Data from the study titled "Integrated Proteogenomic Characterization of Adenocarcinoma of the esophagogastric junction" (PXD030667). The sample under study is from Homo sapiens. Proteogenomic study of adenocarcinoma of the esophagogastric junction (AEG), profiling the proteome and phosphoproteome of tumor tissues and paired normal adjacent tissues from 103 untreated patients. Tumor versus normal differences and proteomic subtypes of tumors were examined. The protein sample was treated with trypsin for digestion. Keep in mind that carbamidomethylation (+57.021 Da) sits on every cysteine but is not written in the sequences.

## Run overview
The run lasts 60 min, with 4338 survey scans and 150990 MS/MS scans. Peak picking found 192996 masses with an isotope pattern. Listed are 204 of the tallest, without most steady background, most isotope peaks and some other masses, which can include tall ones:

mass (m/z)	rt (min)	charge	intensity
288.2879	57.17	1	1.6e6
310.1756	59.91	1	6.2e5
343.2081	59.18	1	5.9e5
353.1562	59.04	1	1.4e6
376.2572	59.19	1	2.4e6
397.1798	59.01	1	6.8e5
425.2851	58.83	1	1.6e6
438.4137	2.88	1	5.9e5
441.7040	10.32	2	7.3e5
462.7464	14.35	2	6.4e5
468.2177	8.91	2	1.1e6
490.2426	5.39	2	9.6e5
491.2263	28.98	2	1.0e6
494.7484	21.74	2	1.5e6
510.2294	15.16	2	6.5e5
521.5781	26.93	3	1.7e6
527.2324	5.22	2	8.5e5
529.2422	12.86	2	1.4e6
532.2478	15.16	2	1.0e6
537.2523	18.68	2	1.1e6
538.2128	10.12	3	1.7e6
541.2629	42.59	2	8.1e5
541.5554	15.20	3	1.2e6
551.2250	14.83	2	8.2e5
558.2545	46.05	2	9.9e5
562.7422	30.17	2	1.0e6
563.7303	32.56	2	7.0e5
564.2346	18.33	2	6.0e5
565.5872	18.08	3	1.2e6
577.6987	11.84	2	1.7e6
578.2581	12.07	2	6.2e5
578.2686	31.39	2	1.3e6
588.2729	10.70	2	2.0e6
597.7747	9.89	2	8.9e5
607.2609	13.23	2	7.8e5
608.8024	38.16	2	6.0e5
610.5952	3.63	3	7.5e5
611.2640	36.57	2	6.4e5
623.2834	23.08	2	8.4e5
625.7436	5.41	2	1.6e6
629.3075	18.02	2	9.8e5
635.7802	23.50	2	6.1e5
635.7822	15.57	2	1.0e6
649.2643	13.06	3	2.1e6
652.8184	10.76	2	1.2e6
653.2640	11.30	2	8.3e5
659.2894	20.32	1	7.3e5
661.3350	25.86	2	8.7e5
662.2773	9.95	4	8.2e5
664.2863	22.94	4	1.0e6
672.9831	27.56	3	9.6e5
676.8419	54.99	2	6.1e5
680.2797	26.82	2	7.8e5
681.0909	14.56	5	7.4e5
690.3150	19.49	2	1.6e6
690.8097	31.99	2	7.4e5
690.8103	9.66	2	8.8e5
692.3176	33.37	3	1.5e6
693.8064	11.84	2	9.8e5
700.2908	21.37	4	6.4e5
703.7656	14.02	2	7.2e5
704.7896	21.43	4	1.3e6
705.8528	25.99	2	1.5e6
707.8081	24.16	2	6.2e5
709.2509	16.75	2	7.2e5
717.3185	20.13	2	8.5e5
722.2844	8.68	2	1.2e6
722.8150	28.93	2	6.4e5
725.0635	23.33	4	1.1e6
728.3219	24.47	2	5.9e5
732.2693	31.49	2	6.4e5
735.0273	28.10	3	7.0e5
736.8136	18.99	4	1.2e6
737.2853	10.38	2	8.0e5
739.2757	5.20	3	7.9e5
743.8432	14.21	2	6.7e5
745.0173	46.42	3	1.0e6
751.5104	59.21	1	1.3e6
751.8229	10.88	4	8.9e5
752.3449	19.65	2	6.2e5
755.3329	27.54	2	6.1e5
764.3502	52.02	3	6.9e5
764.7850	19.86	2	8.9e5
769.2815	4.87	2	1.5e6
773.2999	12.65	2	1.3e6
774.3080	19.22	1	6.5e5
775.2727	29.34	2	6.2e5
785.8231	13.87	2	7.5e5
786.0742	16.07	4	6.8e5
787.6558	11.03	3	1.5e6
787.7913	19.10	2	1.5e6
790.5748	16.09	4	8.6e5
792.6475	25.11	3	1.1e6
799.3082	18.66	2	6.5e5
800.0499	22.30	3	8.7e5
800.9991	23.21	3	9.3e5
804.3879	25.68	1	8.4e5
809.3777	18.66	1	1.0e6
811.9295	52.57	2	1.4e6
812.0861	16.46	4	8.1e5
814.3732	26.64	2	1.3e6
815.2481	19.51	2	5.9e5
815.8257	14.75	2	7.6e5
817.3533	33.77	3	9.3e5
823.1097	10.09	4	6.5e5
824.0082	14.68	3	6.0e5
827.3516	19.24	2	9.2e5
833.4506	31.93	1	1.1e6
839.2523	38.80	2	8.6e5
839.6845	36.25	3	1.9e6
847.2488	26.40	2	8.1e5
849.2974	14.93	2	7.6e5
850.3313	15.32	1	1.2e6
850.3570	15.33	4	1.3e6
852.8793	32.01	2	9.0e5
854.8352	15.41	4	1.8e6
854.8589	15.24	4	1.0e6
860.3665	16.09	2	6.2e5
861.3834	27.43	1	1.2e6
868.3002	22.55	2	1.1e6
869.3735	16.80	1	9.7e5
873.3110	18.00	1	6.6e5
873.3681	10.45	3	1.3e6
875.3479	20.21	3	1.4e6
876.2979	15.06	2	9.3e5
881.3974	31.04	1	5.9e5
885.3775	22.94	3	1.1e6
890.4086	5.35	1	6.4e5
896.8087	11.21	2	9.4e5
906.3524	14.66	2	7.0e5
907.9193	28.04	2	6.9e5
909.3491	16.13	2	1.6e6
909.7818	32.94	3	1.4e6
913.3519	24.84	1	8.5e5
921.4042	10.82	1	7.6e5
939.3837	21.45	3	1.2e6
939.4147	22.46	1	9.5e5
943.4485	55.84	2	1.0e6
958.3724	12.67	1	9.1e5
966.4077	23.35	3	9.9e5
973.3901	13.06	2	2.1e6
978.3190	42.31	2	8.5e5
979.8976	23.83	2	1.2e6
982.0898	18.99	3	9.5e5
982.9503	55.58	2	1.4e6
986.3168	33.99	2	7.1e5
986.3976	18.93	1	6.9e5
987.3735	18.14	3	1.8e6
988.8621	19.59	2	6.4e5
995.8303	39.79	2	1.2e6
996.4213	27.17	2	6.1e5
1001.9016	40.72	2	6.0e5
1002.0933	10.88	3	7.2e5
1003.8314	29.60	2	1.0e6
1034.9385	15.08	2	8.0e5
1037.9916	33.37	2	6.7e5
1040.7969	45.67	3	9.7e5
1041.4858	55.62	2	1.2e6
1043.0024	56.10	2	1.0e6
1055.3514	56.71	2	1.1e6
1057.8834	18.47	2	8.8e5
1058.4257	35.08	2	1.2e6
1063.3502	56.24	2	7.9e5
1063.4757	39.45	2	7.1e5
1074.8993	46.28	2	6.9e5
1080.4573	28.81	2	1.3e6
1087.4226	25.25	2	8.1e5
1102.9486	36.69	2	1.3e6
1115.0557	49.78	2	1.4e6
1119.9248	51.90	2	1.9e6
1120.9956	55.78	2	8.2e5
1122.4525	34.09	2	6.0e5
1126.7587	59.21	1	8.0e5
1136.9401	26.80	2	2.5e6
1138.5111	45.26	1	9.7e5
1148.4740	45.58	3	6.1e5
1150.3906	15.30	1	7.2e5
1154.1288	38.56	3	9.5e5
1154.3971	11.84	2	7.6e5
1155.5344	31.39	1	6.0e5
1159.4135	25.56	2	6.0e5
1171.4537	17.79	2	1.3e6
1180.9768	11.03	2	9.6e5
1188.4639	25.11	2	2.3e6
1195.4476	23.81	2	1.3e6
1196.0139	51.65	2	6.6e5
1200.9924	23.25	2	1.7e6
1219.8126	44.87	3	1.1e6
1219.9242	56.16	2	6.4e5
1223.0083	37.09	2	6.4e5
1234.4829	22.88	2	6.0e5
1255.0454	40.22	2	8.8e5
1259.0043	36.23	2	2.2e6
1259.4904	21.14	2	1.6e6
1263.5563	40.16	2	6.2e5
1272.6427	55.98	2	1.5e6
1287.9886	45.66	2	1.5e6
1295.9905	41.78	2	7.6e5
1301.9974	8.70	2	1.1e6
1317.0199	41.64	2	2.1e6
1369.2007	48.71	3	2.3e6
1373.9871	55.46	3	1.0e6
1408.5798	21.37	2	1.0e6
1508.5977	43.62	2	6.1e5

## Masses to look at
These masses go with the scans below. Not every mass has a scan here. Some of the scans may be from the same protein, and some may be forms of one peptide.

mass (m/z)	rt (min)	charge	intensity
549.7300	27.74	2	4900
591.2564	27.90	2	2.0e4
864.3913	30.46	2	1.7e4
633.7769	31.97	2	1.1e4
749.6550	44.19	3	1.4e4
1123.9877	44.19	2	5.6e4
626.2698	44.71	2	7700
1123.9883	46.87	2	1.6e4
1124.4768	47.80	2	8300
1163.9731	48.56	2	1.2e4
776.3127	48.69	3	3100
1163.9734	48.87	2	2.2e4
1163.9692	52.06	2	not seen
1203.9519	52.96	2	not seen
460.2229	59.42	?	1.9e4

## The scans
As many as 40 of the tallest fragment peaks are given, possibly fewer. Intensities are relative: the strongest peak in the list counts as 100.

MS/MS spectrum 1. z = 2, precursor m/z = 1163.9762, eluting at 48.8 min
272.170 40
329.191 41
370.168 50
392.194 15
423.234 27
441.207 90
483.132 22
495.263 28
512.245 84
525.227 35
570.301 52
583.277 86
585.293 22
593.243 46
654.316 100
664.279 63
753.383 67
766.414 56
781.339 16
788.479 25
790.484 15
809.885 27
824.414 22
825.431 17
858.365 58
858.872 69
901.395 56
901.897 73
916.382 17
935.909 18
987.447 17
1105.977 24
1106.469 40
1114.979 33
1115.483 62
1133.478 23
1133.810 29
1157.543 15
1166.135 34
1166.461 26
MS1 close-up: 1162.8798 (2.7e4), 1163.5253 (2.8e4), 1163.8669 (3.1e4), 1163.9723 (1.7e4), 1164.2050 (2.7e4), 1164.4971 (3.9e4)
Ions assigned: y_3 (423.234), y_4 (570.301), y_6 (766.414), y_16^2 (901.395), y_7-17 (916.382), y_17-98^2 (935.909), b_6-98 (525.227), precursor-98^2 (1114.979), y_16^2+i (901.897), precursor-98^2+i (1115.483)
Best candidate: GTEAS[+79.9663]PPQNNSGSSS[+79.9663]PVFTFR
Certainty: 50%
Not ruled out: GTEAS[+79.9663]PPQNNSGS[+79.9663]SSPVFTFR, probability 10%; GTEAS[+79.9663]PPQNNSGSS[+79.9663]SPVFTFR, probability 10%; GTEAS[+79.9663]PPQNNS[+79.9663]GSSSPVFTFR, probability 5%
Too few site-determining ions to place the modification firmly.
Source protein: Calmodulin-regulated spectrin-associated protein 3 (CAMSAP3, Q9P1Y5), if the peptide is right

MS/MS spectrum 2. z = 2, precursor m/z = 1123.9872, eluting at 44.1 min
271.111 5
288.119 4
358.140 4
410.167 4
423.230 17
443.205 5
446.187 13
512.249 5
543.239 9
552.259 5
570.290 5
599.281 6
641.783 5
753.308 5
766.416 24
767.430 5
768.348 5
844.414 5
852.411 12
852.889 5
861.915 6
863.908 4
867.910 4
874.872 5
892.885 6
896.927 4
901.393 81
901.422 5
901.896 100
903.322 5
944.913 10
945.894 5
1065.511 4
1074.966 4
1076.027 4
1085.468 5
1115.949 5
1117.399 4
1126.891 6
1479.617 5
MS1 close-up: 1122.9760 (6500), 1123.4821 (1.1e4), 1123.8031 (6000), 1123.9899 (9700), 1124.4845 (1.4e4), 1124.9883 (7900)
Ions assigned: y_3 (423.230), y_6 (766.416), y_13 (1479.617), y_16^2 (901.393), y_17^2 (944.913), b_3 (288.119), b_5 (446.187), b_6 (543.239), b_8 (768.348), y_16-98^2 (852.411), y_16-17^2 (892.885), y_16^2+i (901.896)
Best candidate: GTEASPPQNNSGSSS[+79.9663]PVFTFR
Certainty: 60%
Not ruled out: GTEASPPQNNSGS[+79.9663]SSPVFTFR, probability 10%; GTEASPPQNNSGSS[+79.9663]SPVFTFR, probability 10%; GTEASPPQNNS[+79.9663]GSSSPVFTFR, probability 5%
Too few site-determining ions to place the modification firmly.
Source protein: Calmodulin-regulated spectrin-associated protein 3 (CAMSAP3, Q9P1Y5)

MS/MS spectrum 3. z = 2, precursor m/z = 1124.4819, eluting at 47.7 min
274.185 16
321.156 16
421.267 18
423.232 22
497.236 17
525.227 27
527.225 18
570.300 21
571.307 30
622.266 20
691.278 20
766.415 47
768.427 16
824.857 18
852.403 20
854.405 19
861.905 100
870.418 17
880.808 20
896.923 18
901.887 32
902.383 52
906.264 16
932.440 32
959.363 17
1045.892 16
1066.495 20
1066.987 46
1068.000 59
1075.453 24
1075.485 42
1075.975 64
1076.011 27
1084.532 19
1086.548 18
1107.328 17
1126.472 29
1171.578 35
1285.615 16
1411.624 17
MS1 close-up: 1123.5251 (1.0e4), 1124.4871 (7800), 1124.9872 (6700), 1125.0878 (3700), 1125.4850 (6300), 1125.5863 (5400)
Ions assigned: y_3 (423.232), y_4 (570.300), y_6 (766.415), y_10 (1084.532), y_11 (1171.578), y_12 (1285.615), y_16^2 (861.905), b_6-98 (525.227), precursor-98^2 (1075.485)
Best candidate: GTEAS[+79.9663]PPQN[+0.9840]NSGSSSPVFTFR
Certainty: 65%
Not ruled out: GTEAS[+79.9663]PPQ[+0.9840]NNSGSSSPVFTFR, probability 10%; GTEAS[+79.9663]PPQNNSGSSSPVFTFR via the M+1 peak, probability 5%
Either deamidation, or the instrument picked a heavier isotope.
Source protein: Calmodulin-regulated spectrin-associated protein 3 (CAMSAP3, Q9P1Y5)

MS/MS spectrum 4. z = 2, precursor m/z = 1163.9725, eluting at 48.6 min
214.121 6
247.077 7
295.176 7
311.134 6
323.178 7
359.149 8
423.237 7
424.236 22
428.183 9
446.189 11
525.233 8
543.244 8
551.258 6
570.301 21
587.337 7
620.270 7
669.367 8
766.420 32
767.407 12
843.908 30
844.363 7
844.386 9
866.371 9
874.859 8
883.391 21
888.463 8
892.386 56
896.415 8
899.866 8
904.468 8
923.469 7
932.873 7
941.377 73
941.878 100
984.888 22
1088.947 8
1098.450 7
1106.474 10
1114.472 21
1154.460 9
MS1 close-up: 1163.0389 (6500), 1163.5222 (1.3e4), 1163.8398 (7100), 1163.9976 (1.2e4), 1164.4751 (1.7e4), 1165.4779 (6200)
Ions assigned: y_3 (423.237), y_4 (570.301), y_5 (669.367), y_6 (766.420), y_16^2 (941.377), y_17^2 (984.888), b_4 (359.149), b_5 (446.189), b_6 (543.244), y_16-98^2 (892.386), y_16-17^2 (932.873), b_5-18 (428.183), b_6-18 (525.233), internal PPQNN (551.258), y_16^2+i (941.878)
Best candidate: GTEASPPQNNS[+79.9663]GSSS[+79.9663]PVFTFR
Certainty: 35%
Not ruled out: GTEASPPQNNSGS[+79.9663]SS[+79.9663]PVFTFR, probability 20%; GTEASPPQNNSGSS[+79.9663]S[+79.9663]PVFTFR, probability 15%; GTEASPPQNNS[+79.9663]GSS[+79.9663]SPVFTFR, probability 5%
Too few site-determining ions to place the modification firmly.
Source protein: Calmodulin-regulated spectrin-associated protein 3 (CAMSAP3, Q9P1Y5), if the peptide is right

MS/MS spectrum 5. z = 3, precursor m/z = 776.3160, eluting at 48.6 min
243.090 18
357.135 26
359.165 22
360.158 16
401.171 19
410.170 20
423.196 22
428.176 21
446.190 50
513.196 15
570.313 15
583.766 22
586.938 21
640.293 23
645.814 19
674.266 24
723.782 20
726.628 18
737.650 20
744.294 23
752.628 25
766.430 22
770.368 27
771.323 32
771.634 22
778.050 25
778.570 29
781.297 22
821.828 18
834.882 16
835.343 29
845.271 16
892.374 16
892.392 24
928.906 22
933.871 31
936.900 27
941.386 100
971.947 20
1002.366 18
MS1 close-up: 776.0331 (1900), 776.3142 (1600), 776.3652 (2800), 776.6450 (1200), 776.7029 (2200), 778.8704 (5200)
Ions assigned: y_4 (570.313), y_6 (766.430), y_16^2 (941.386), b_5 (446.190), b_7 (640.293), y_16-98^2 (892.392), b_5-18 (428.176)
Best candidate: GTEASPPQNNSGSS[+79.9663]S[+79.9663]PVFTFR
Certainty: 15%
Not ruled out: GTEASPPQNNS[+79.9663]GSSS[+79.9663]PVFTFR, probability 15%; GTEASPPQNNSGS[+79.9663]SS[+79.9663]PVFTFR, probability 15%
Too few site-determining ions to place the modification firmly.
Source protein: Calmodulin-regulated spectrin-associated protein 3 (CAMSAP3, Q9P1Y5), if the peptide is right

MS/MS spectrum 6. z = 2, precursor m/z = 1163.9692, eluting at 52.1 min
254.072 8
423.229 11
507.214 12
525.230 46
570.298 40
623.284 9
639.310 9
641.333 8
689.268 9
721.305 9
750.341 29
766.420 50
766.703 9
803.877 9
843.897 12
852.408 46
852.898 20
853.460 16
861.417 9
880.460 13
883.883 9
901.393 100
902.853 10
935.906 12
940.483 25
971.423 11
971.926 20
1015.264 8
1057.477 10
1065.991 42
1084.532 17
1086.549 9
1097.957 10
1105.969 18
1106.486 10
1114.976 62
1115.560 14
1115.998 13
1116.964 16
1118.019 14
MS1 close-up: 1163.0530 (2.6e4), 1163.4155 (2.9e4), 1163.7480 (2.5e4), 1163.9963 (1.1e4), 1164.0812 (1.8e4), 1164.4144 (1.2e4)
Ions assigned: y_3 (423.229), y_4 (570.298), y_6 (766.420), y_7 (853.460), y_8 (940.483), y_10 (1084.532), y_16^2 (901.393), y_15-98^2 (803.877), y_16-98^2 (852.408), y_17-98^2 (935.906), y_18-98^2 (971.423), b_6-98 (525.230), b_8-98 (750.341), precursor-98^2 (1114.976), y_18-98^2+i (971.926)
Best candidate: GTEAS[+79.9663]PPQNNS[+79.9663]GSSSPVFTFR
Certainty: 95%
Not ruled out: none close
Source protein: Calmodulin-regulated spectrin-associated protein 3 (CAMSAP3, Q9P1Y5)

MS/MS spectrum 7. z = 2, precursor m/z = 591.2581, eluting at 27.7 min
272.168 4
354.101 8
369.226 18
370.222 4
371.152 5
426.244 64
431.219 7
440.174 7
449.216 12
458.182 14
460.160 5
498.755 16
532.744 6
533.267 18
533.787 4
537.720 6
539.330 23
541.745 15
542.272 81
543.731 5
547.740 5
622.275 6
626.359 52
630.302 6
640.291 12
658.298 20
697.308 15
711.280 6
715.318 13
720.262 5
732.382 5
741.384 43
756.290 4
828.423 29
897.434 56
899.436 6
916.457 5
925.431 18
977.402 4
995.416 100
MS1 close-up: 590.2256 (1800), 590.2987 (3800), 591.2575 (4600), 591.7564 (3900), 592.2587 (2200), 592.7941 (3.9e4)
Ions assigned: y_2 (272.168), y_3 (369.226), y_4 (426.244), y_5 (539.330), y_6 (626.359), y_7 (741.384), y_8 (828.423), y_9 (995.416), y_10^2 (547.740), b_3 (354.101), b_7 (756.290), y_9-98 (897.434), y_9-18 (977.402), y_10-98^2 (498.755), b_5-98 (458.182), b_7-98 (658.298), b_8-98 (715.318), precursor-98^2 (542.272)
Best candidate: SVS[+79.9663]SDSLGPPR
Certainty: 95%
Not ruled out: none close
Source protein: Calmodulin-regulated spectrin-associated protein 3 (CAMSAP3, Q9P1Y5)

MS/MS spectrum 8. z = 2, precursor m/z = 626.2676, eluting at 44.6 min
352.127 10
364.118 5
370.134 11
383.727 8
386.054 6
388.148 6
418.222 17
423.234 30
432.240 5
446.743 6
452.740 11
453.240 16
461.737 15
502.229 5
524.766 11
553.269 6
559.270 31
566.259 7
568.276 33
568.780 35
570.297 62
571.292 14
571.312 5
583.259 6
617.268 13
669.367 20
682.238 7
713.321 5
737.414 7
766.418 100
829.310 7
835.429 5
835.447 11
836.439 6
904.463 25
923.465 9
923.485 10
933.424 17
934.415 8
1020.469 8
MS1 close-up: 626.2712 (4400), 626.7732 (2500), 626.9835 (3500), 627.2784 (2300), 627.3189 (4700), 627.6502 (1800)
Relative to scan 6, the neutral mass is about 1075.40 Da lighter. Shared peaks include scan 6's y_3, y_4 and y_6.
Ions assigned: y_3 (423.234), y_4 (570.297), y_5 (669.367), y_6 (766.418), y_7 (933.424), y_8 (1020.469), b_7 (682.238), b_8 (829.310), y_4-17 (553.269), y_7-98 (835.447), y_7-98^2 (418.222), y_8-98^2 (461.737), b_5-98 (388.148), precursor-18^2 (617.268)
Best candidate: SGSSS[+79.9663]PVFTFR
Certainty: 99%
Not ruled out: none close
Source protein: Calmodulin-regulated spectrin-associated protein 3 (CAMSAP3, Q9P1Y5)

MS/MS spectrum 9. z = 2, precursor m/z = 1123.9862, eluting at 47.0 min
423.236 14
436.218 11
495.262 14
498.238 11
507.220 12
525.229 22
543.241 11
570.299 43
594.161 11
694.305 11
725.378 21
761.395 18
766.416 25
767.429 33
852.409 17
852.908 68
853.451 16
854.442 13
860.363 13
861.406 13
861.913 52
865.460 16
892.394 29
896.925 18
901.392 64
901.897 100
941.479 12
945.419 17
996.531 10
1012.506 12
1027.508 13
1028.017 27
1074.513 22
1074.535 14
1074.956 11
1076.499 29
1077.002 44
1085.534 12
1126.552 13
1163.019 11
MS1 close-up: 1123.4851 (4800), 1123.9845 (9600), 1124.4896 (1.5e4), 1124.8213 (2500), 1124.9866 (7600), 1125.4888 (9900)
Against scan 6, this peptide measures about 79.97 Da lighter. Recurring here: scan 6's y_3, y_4, y_6, y_7 and y_16^2.
Ions assigned: y_3 (423.236), y_4 (570.299), y_6 (766.416), y_7 (853.451), y_9 (1027.508), y_16^2 (901.392), b_6 (543.241), y_16-98^2 (852.409), y_16-18^2 (892.394), b_6-18 (525.229), y_16^2+i (901.897)
Best candidate: GTEASPPQNNS[+79.9663]GSSSPVFTFR
Certainty: 55%
Not ruled out: GTEASPPQNNSGSS[+79.9663]SPVFTFR, probability 20%; GTEASPPQNNSGS[+79.9663]SSPVFTFR, probability 10%
Too few site-determining ions to place the modification firmly.
Source protein: Calmodulin-regulated spectrin-associated protein 3 (CAMSAP3, Q9P1Y5)

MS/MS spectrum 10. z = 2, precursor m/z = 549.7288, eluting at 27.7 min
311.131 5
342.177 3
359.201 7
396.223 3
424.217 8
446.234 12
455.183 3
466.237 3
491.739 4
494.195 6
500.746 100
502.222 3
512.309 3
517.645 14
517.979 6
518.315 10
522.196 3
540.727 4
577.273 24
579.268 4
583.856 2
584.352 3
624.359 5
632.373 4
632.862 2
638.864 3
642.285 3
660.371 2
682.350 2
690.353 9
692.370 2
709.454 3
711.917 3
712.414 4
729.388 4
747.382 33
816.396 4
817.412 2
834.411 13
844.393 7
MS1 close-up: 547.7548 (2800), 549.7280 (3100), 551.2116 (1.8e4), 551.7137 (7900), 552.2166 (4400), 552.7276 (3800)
Ions assigned: y_3 (359.201), y_4 (446.234), y_5 (577.273), y_6 (690.353), y_7 (747.382), y_8 (834.411), y_9^2 (466.237), b_5 (522.196), y_3-17 (342.177), y_8-18 (816.396), b_4-98 (311.131), b_5-98 (424.217), b_7-98 (642.285), a_5 (494.195), precursor-98^2 (500.746), precursor-18^2 (540.727)
Best candidate: S[+79.9663]PSGLMSPSR
Certainty: 99%
Not ruled out: none close
Source protein: Calmodulin-regulated spectrin-associated protein 3 (CAMSAP3, Q9P1Y5)

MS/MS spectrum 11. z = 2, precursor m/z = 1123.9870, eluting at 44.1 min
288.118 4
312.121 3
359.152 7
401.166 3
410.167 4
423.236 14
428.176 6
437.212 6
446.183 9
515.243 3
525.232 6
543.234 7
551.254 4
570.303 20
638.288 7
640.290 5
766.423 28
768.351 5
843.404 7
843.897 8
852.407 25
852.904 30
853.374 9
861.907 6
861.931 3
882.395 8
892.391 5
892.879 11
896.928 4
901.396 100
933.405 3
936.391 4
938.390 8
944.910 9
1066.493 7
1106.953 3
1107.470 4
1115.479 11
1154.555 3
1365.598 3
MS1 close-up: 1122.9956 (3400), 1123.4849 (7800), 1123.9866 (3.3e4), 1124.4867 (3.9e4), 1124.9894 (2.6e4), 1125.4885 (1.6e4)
Compared with scan 6, the neutral mass is about 79.96 Da lighter. Shared peaks include that scan's y_3, y_4, y_6 and y_16^2.
Ions assigned: y_3 (423.236), y_4 (570.303), y_6 (766.423), y_7 (933.405), y_9 (1107.470), y_12 (1365.598), y_16^2 (901.396), y_17^2 (944.910), b_3 (288.118), b_4 (359.152), b_5 (446.183), b_6 (543.234), b_7 (640.290), b_8 (768.351), b_9 (882.395), y_16-98^2 (852.407), y_16-18^2 (892.391), y_16-17^2 (892.879), y_17-17^2 (936.391), b_5-18 (428.176), b_6-18 (525.232), a_6 (515.243), precursor-17^2 (1115.479), internal PPQN (437.212), internal PPQNN (551.254), internal PPQNNS (638.288), y_16-98^2+i (852.904)
Best candidate: GTEASPPQNNSGSSS[+79.9663]PVFTFR
Certainty: 85%
Not ruled out: GTEASPPQNNSGS[+79.9663]SSPVFTFR, probability 5%
Too few site-determining ions to place the modification firmly.
Source protein: Calmodulin-regulated spectrin-associated protein 3 (CAMSAP3, Q9P1Y5)

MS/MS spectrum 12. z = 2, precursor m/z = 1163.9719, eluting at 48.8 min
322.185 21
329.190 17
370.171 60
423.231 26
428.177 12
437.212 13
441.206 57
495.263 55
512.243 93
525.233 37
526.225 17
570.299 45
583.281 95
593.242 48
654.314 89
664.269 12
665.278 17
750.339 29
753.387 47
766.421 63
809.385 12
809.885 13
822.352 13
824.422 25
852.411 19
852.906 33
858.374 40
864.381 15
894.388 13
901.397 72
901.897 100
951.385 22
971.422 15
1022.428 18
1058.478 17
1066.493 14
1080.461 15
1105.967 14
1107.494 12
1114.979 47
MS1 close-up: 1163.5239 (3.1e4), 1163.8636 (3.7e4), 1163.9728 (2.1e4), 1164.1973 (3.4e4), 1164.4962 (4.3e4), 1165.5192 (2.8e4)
Same precursor as scan 6, but 3 min earlier. A modification may sit on another residue here, which would move the fragments between the two sites. Recurring here: scan 6's y_3, y_4, y_6 and y_16^2.
Ions assigned: y_2 (322.185), y_3 (423.231), y_4 (570.299), y_6 (766.421), y_9 (1107.494), y_16^2 (901.397), y_16-98^2 (852.411), y_18-98^2 (971.422), b_5-98 (428.177), b_6-98 (525.233), b_8-98 (750.339), b_9-98 (864.381), precursor-98^2 (1114.979), internal PPQN (437.212), y_16-98^2+i (852.906), y_16^2+i (901.897)
Best candidate: GTEAS[+79.9663]PPQNNSGSSS[+79.9663]PVFTFR
Certainty: 75%
Not ruled out: GTEAS[+79.9663]PPQNNSGS[+79.9663]SSPVFTFR, probability 10%; GTEAS[+79.9663]PPQNNSGSS[+79.9663]SPVFTFR, probability 10%
Too few site-determining ions to place the modification firmly.
Source protein: Calmodulin-regulated spectrin-associated protein 3 (CAMSAP3, Q9P1Y5)

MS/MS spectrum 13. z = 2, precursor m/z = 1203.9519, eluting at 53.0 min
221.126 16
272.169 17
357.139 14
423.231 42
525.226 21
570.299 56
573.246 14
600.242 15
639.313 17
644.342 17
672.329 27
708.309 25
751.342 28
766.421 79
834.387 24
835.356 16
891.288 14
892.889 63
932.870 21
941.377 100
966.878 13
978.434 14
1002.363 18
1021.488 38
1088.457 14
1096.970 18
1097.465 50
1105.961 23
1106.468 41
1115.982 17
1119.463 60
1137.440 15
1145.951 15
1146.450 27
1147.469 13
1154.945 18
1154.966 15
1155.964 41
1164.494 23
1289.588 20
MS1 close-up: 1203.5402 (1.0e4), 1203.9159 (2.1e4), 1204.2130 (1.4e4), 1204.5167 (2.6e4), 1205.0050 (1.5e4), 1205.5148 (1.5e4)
Relative to scan 6, the neutral mass is about 79.97 Da heavier. Recurring here: that scan's y_3, y_4 and y_6. Moved by the same mass, divided by the ion's charge: that scan's y_10 to 1164.494, y_16^2 to 941.377.
Ions assigned: y_3 (423.231), y_4 (570.299), y_6 (766.421), y_10 (1164.494), y_16^2 (941.377), y_10-17 (1147.469), y_16-17^2 (932.870), b_6-98 (525.226), b_10-98 (978.434), precursor-98^2 (1154.966)
Best candidate: GTEAS[+79.9663]PPQNNS[+79.9663]GSSS[+79.9663]PVFTFR
Certainty: 60%
Not ruled out: GTEAS[+79.9663]PPQNNS[+79.9663]GSS[+79.9663]SPVFTFR, probability 10%; GTEAS[+79.9663]PPQNNSGS[+79.9663]SS[+79.9663]PVFTFR, probability 5%
Too few site-determining ions to place the modification firmly.
Source protein: Calmodulin-regulated spectrin-associated protein 3 (CAMSAP3, Q9P1Y5), if the peptide is right

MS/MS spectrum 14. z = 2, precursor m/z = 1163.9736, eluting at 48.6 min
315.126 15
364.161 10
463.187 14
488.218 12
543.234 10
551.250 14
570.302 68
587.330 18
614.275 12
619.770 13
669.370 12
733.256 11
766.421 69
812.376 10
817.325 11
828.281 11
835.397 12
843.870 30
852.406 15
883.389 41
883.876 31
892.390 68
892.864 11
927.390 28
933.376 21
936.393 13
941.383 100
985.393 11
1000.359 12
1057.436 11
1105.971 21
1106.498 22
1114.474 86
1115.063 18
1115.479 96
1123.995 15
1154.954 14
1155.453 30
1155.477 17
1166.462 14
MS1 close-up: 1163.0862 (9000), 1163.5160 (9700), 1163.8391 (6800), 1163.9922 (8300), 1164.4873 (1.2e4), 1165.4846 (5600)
Ions assigned: y_4 (570.302), y_5 (669.370), y_6 (766.421), y_15^2 (892.864), y_16^2 (941.383), b_6 (543.234), y_15-98^2 (843.870), y_16-98^2 (892.390), precursor-18^2 (1154.954), precursor-17^2 (1155.453)
Best candidate: GTEASPPQNNS[+79.9663]GSSS[+79.9663]PVFTFR
Certainty: 45%
Not ruled out: GTEASPPQNNSGS[+79.9663]SS[+79.9663]PVFTFR, probability 20%; GTEASPPQNNSGSS[+79.9663]S[+79.9663]PVFTFR, probability 10%; GTEASPPQNNS[+79.9663]GSS[+79.9663]SPVFTFR, probability 5%
Too few site-determining ions to place the modification firmly.
Source protein: Calmodulin-regulated spectrin-associated protein 3 (CAMSAP3, Q9P1Y5), if the peptide is right

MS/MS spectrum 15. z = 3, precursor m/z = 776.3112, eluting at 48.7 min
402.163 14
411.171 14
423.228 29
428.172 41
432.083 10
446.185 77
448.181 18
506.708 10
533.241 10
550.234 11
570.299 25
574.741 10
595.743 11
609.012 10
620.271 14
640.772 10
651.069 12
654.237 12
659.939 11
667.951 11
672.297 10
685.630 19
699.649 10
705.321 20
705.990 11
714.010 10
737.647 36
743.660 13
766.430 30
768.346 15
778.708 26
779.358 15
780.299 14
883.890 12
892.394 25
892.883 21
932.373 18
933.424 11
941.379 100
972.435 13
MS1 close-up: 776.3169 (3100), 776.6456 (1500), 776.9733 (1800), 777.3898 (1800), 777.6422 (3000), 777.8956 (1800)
Ions assigned: y_3 (423.228), y_4 (570.299), y_6 (766.430), y_7 (933.424), y_13^2 (780.299), y_16^2 (941.379), b_5 (446.185), b_8 (768.346), y_16-98^2 (892.394), y_16-18^2 (932.373), b_5-18 (428.172), precursor-98^3 (743.660)
Best candidate: GTEASPPQNNS[+79.9663]GSSS[+79.9663]PVFTFR
Certainty: 35%
Not ruled out: GTEASPPQNNSGSS[+79.9663]S[+79.9663]PVFTFR, probability 30%; GTEASPPQNNSGS[+79.9663]SS[+79.9663]PVFTFR, probability 25%
Too few site-determining ions to place the modification firmly.
Source protein: Calmodulin-regulated spectrin-associated protein 3 (CAMSAP3, Q9P1Y5)

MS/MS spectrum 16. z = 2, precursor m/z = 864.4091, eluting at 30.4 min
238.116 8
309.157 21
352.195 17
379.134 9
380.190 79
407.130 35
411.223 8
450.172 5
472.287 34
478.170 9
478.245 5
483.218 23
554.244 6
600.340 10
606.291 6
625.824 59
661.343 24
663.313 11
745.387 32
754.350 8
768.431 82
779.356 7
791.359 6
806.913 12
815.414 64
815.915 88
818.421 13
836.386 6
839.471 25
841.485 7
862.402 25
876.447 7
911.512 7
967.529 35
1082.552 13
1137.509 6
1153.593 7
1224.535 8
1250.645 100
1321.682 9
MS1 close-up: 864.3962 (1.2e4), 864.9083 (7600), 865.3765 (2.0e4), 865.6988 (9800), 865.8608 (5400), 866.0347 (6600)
Ions assigned: y_4 (472.287), y_5 (600.340), y_7 (768.431), y_8 (839.471), y_10 (967.529), y_11 (1082.552), y_12 (1153.593), y_13 (1250.645), y_13^2 (625.824), y_14 (1321.682), y_14^2 (661.343), y_16^2 (745.387), b_4 (407.130), b_5 (478.170), b_3-98 (238.116), b_4-98 (309.157), b_5-98 (380.190), b_8-98 (663.313), b_10-98 (791.359), b_11-98 (862.402), a_4 (379.134), a_5 (450.172), precursor-98^2 (815.414), internal PADGAA (483.218), precursor-98^2+i (815.915)
Best candidate: AS[+79.9663]PAAPADGAAPAQPSIR
Certainty: 99%
Not ruled out: none close
Source protein: Calmodulin-regulated spectrin-associated protein 3 (CAMSAP3, Q9P1Y5)

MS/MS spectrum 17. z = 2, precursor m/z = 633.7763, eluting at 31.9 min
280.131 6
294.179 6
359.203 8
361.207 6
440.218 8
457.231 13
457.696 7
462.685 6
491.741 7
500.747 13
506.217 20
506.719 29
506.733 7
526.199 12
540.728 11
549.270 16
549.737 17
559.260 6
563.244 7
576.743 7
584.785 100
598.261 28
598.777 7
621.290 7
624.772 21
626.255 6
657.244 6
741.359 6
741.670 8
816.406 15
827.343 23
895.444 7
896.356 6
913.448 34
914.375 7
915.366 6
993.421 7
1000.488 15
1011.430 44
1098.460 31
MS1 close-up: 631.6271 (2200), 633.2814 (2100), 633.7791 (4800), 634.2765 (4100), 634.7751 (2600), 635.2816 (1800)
Ions assigned: y_3 (359.203), y_4 (526.199), y_5 (657.244), y_7 (827.343), y_8 (914.375), y_8^2 (457.696), y_9 (1011.430), y_9^2 (506.217), y_10 (1098.460), y_10^2 (549.737), y_11^2 (598.261), b_5 (440.218), b_8 (741.359), y_5-98 (559.260), y_8-98 (816.406), y_8-18 (896.356), y_9-98 (913.448), y_9-18 (993.421), y_9-98^2 (457.231), y_10-98 (1000.488), y_10-98^2 (500.747), y_10-18^2 (540.728), y_11-98^2 (549.270), precursor-98^2 (584.785), precursor-18^2 (624.772)
Best candidate: APSPSGLMS[+79.9663]PSR
Certainty: 95%
Not ruled out: none close
Source protein: Calmodulin-regulated spectrin-associated protein 3 (CAMSAP3, Q9P1Y5)

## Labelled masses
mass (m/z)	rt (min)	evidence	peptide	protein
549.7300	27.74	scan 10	S[+79.9663]PSGLMSPSR	CAMSAP3
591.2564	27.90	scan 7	SVS[+79.9663]SDSLGPPR	CAMSAP3
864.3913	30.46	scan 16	AS[+79.9663]PAAPADGAAPAQPSIR	CAMSAP3
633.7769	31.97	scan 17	APSPSGLMS[+79.9663]PSR	CAMSAP3
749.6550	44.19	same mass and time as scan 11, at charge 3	GTEASPPQNNSGSSS[+79.9663]PVFTFR (site uncertain)	CAMSAP3
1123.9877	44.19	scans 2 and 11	GTEASPPQNNSGSSS[+79.9663]PVFTFR (site uncertain)	CAMSAP3
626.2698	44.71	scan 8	SGSSS[+79.9663]PVFTFR	CAMSAP3
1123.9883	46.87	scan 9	GTEASPPQNNS[+79.9663]GSSSPVFTFR (site uncertain)	CAMSAP3
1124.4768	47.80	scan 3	GTEAS[+79.9663]PPQN[+0.9840]NSGSSSPVFTFR (uncertain)	CAMSAP3
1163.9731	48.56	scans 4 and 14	GTEASPPQNNS[+79.9663]GSSS[+79.9663]PVFTFR (only a guess)	CAMSAP3, if the peptide is right
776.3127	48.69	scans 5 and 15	GTEASPPQNNS[+79.9663]GSSS[+79.9663]PVFTFR (site uncertain)	CAMSAP3
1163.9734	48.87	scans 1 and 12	GTEAS[+79.9663]PPQNNSGSSS[+79.9663]PVFTFR (site uncertain)	CAMSAP3
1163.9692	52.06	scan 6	GTEAS[+79.9663]PPQNNS[+79.9663]GSSSPVFTFR	CAMSAP3
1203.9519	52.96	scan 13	GTEAS[+79.9663]PPQNNS[+79.9663]GSSS[+79.9663]PVFTFR (uncertain)	CAMSAP3, if the peptide is right
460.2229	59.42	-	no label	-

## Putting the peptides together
- Scans 2, 3, 6, 7, 8, 9, 10, 11, 12, 15, 16 and 17: 6 peptides of Calmodulin-regulated spectrin-associated protein 3 (CAMSAP3, Q9P1Y5). These scans cover residues 192-209, 337-357, 429-439 and 1072-1083 of its 1249 residues. Scans 1, 4, 5, 13 and 14 may belong here too.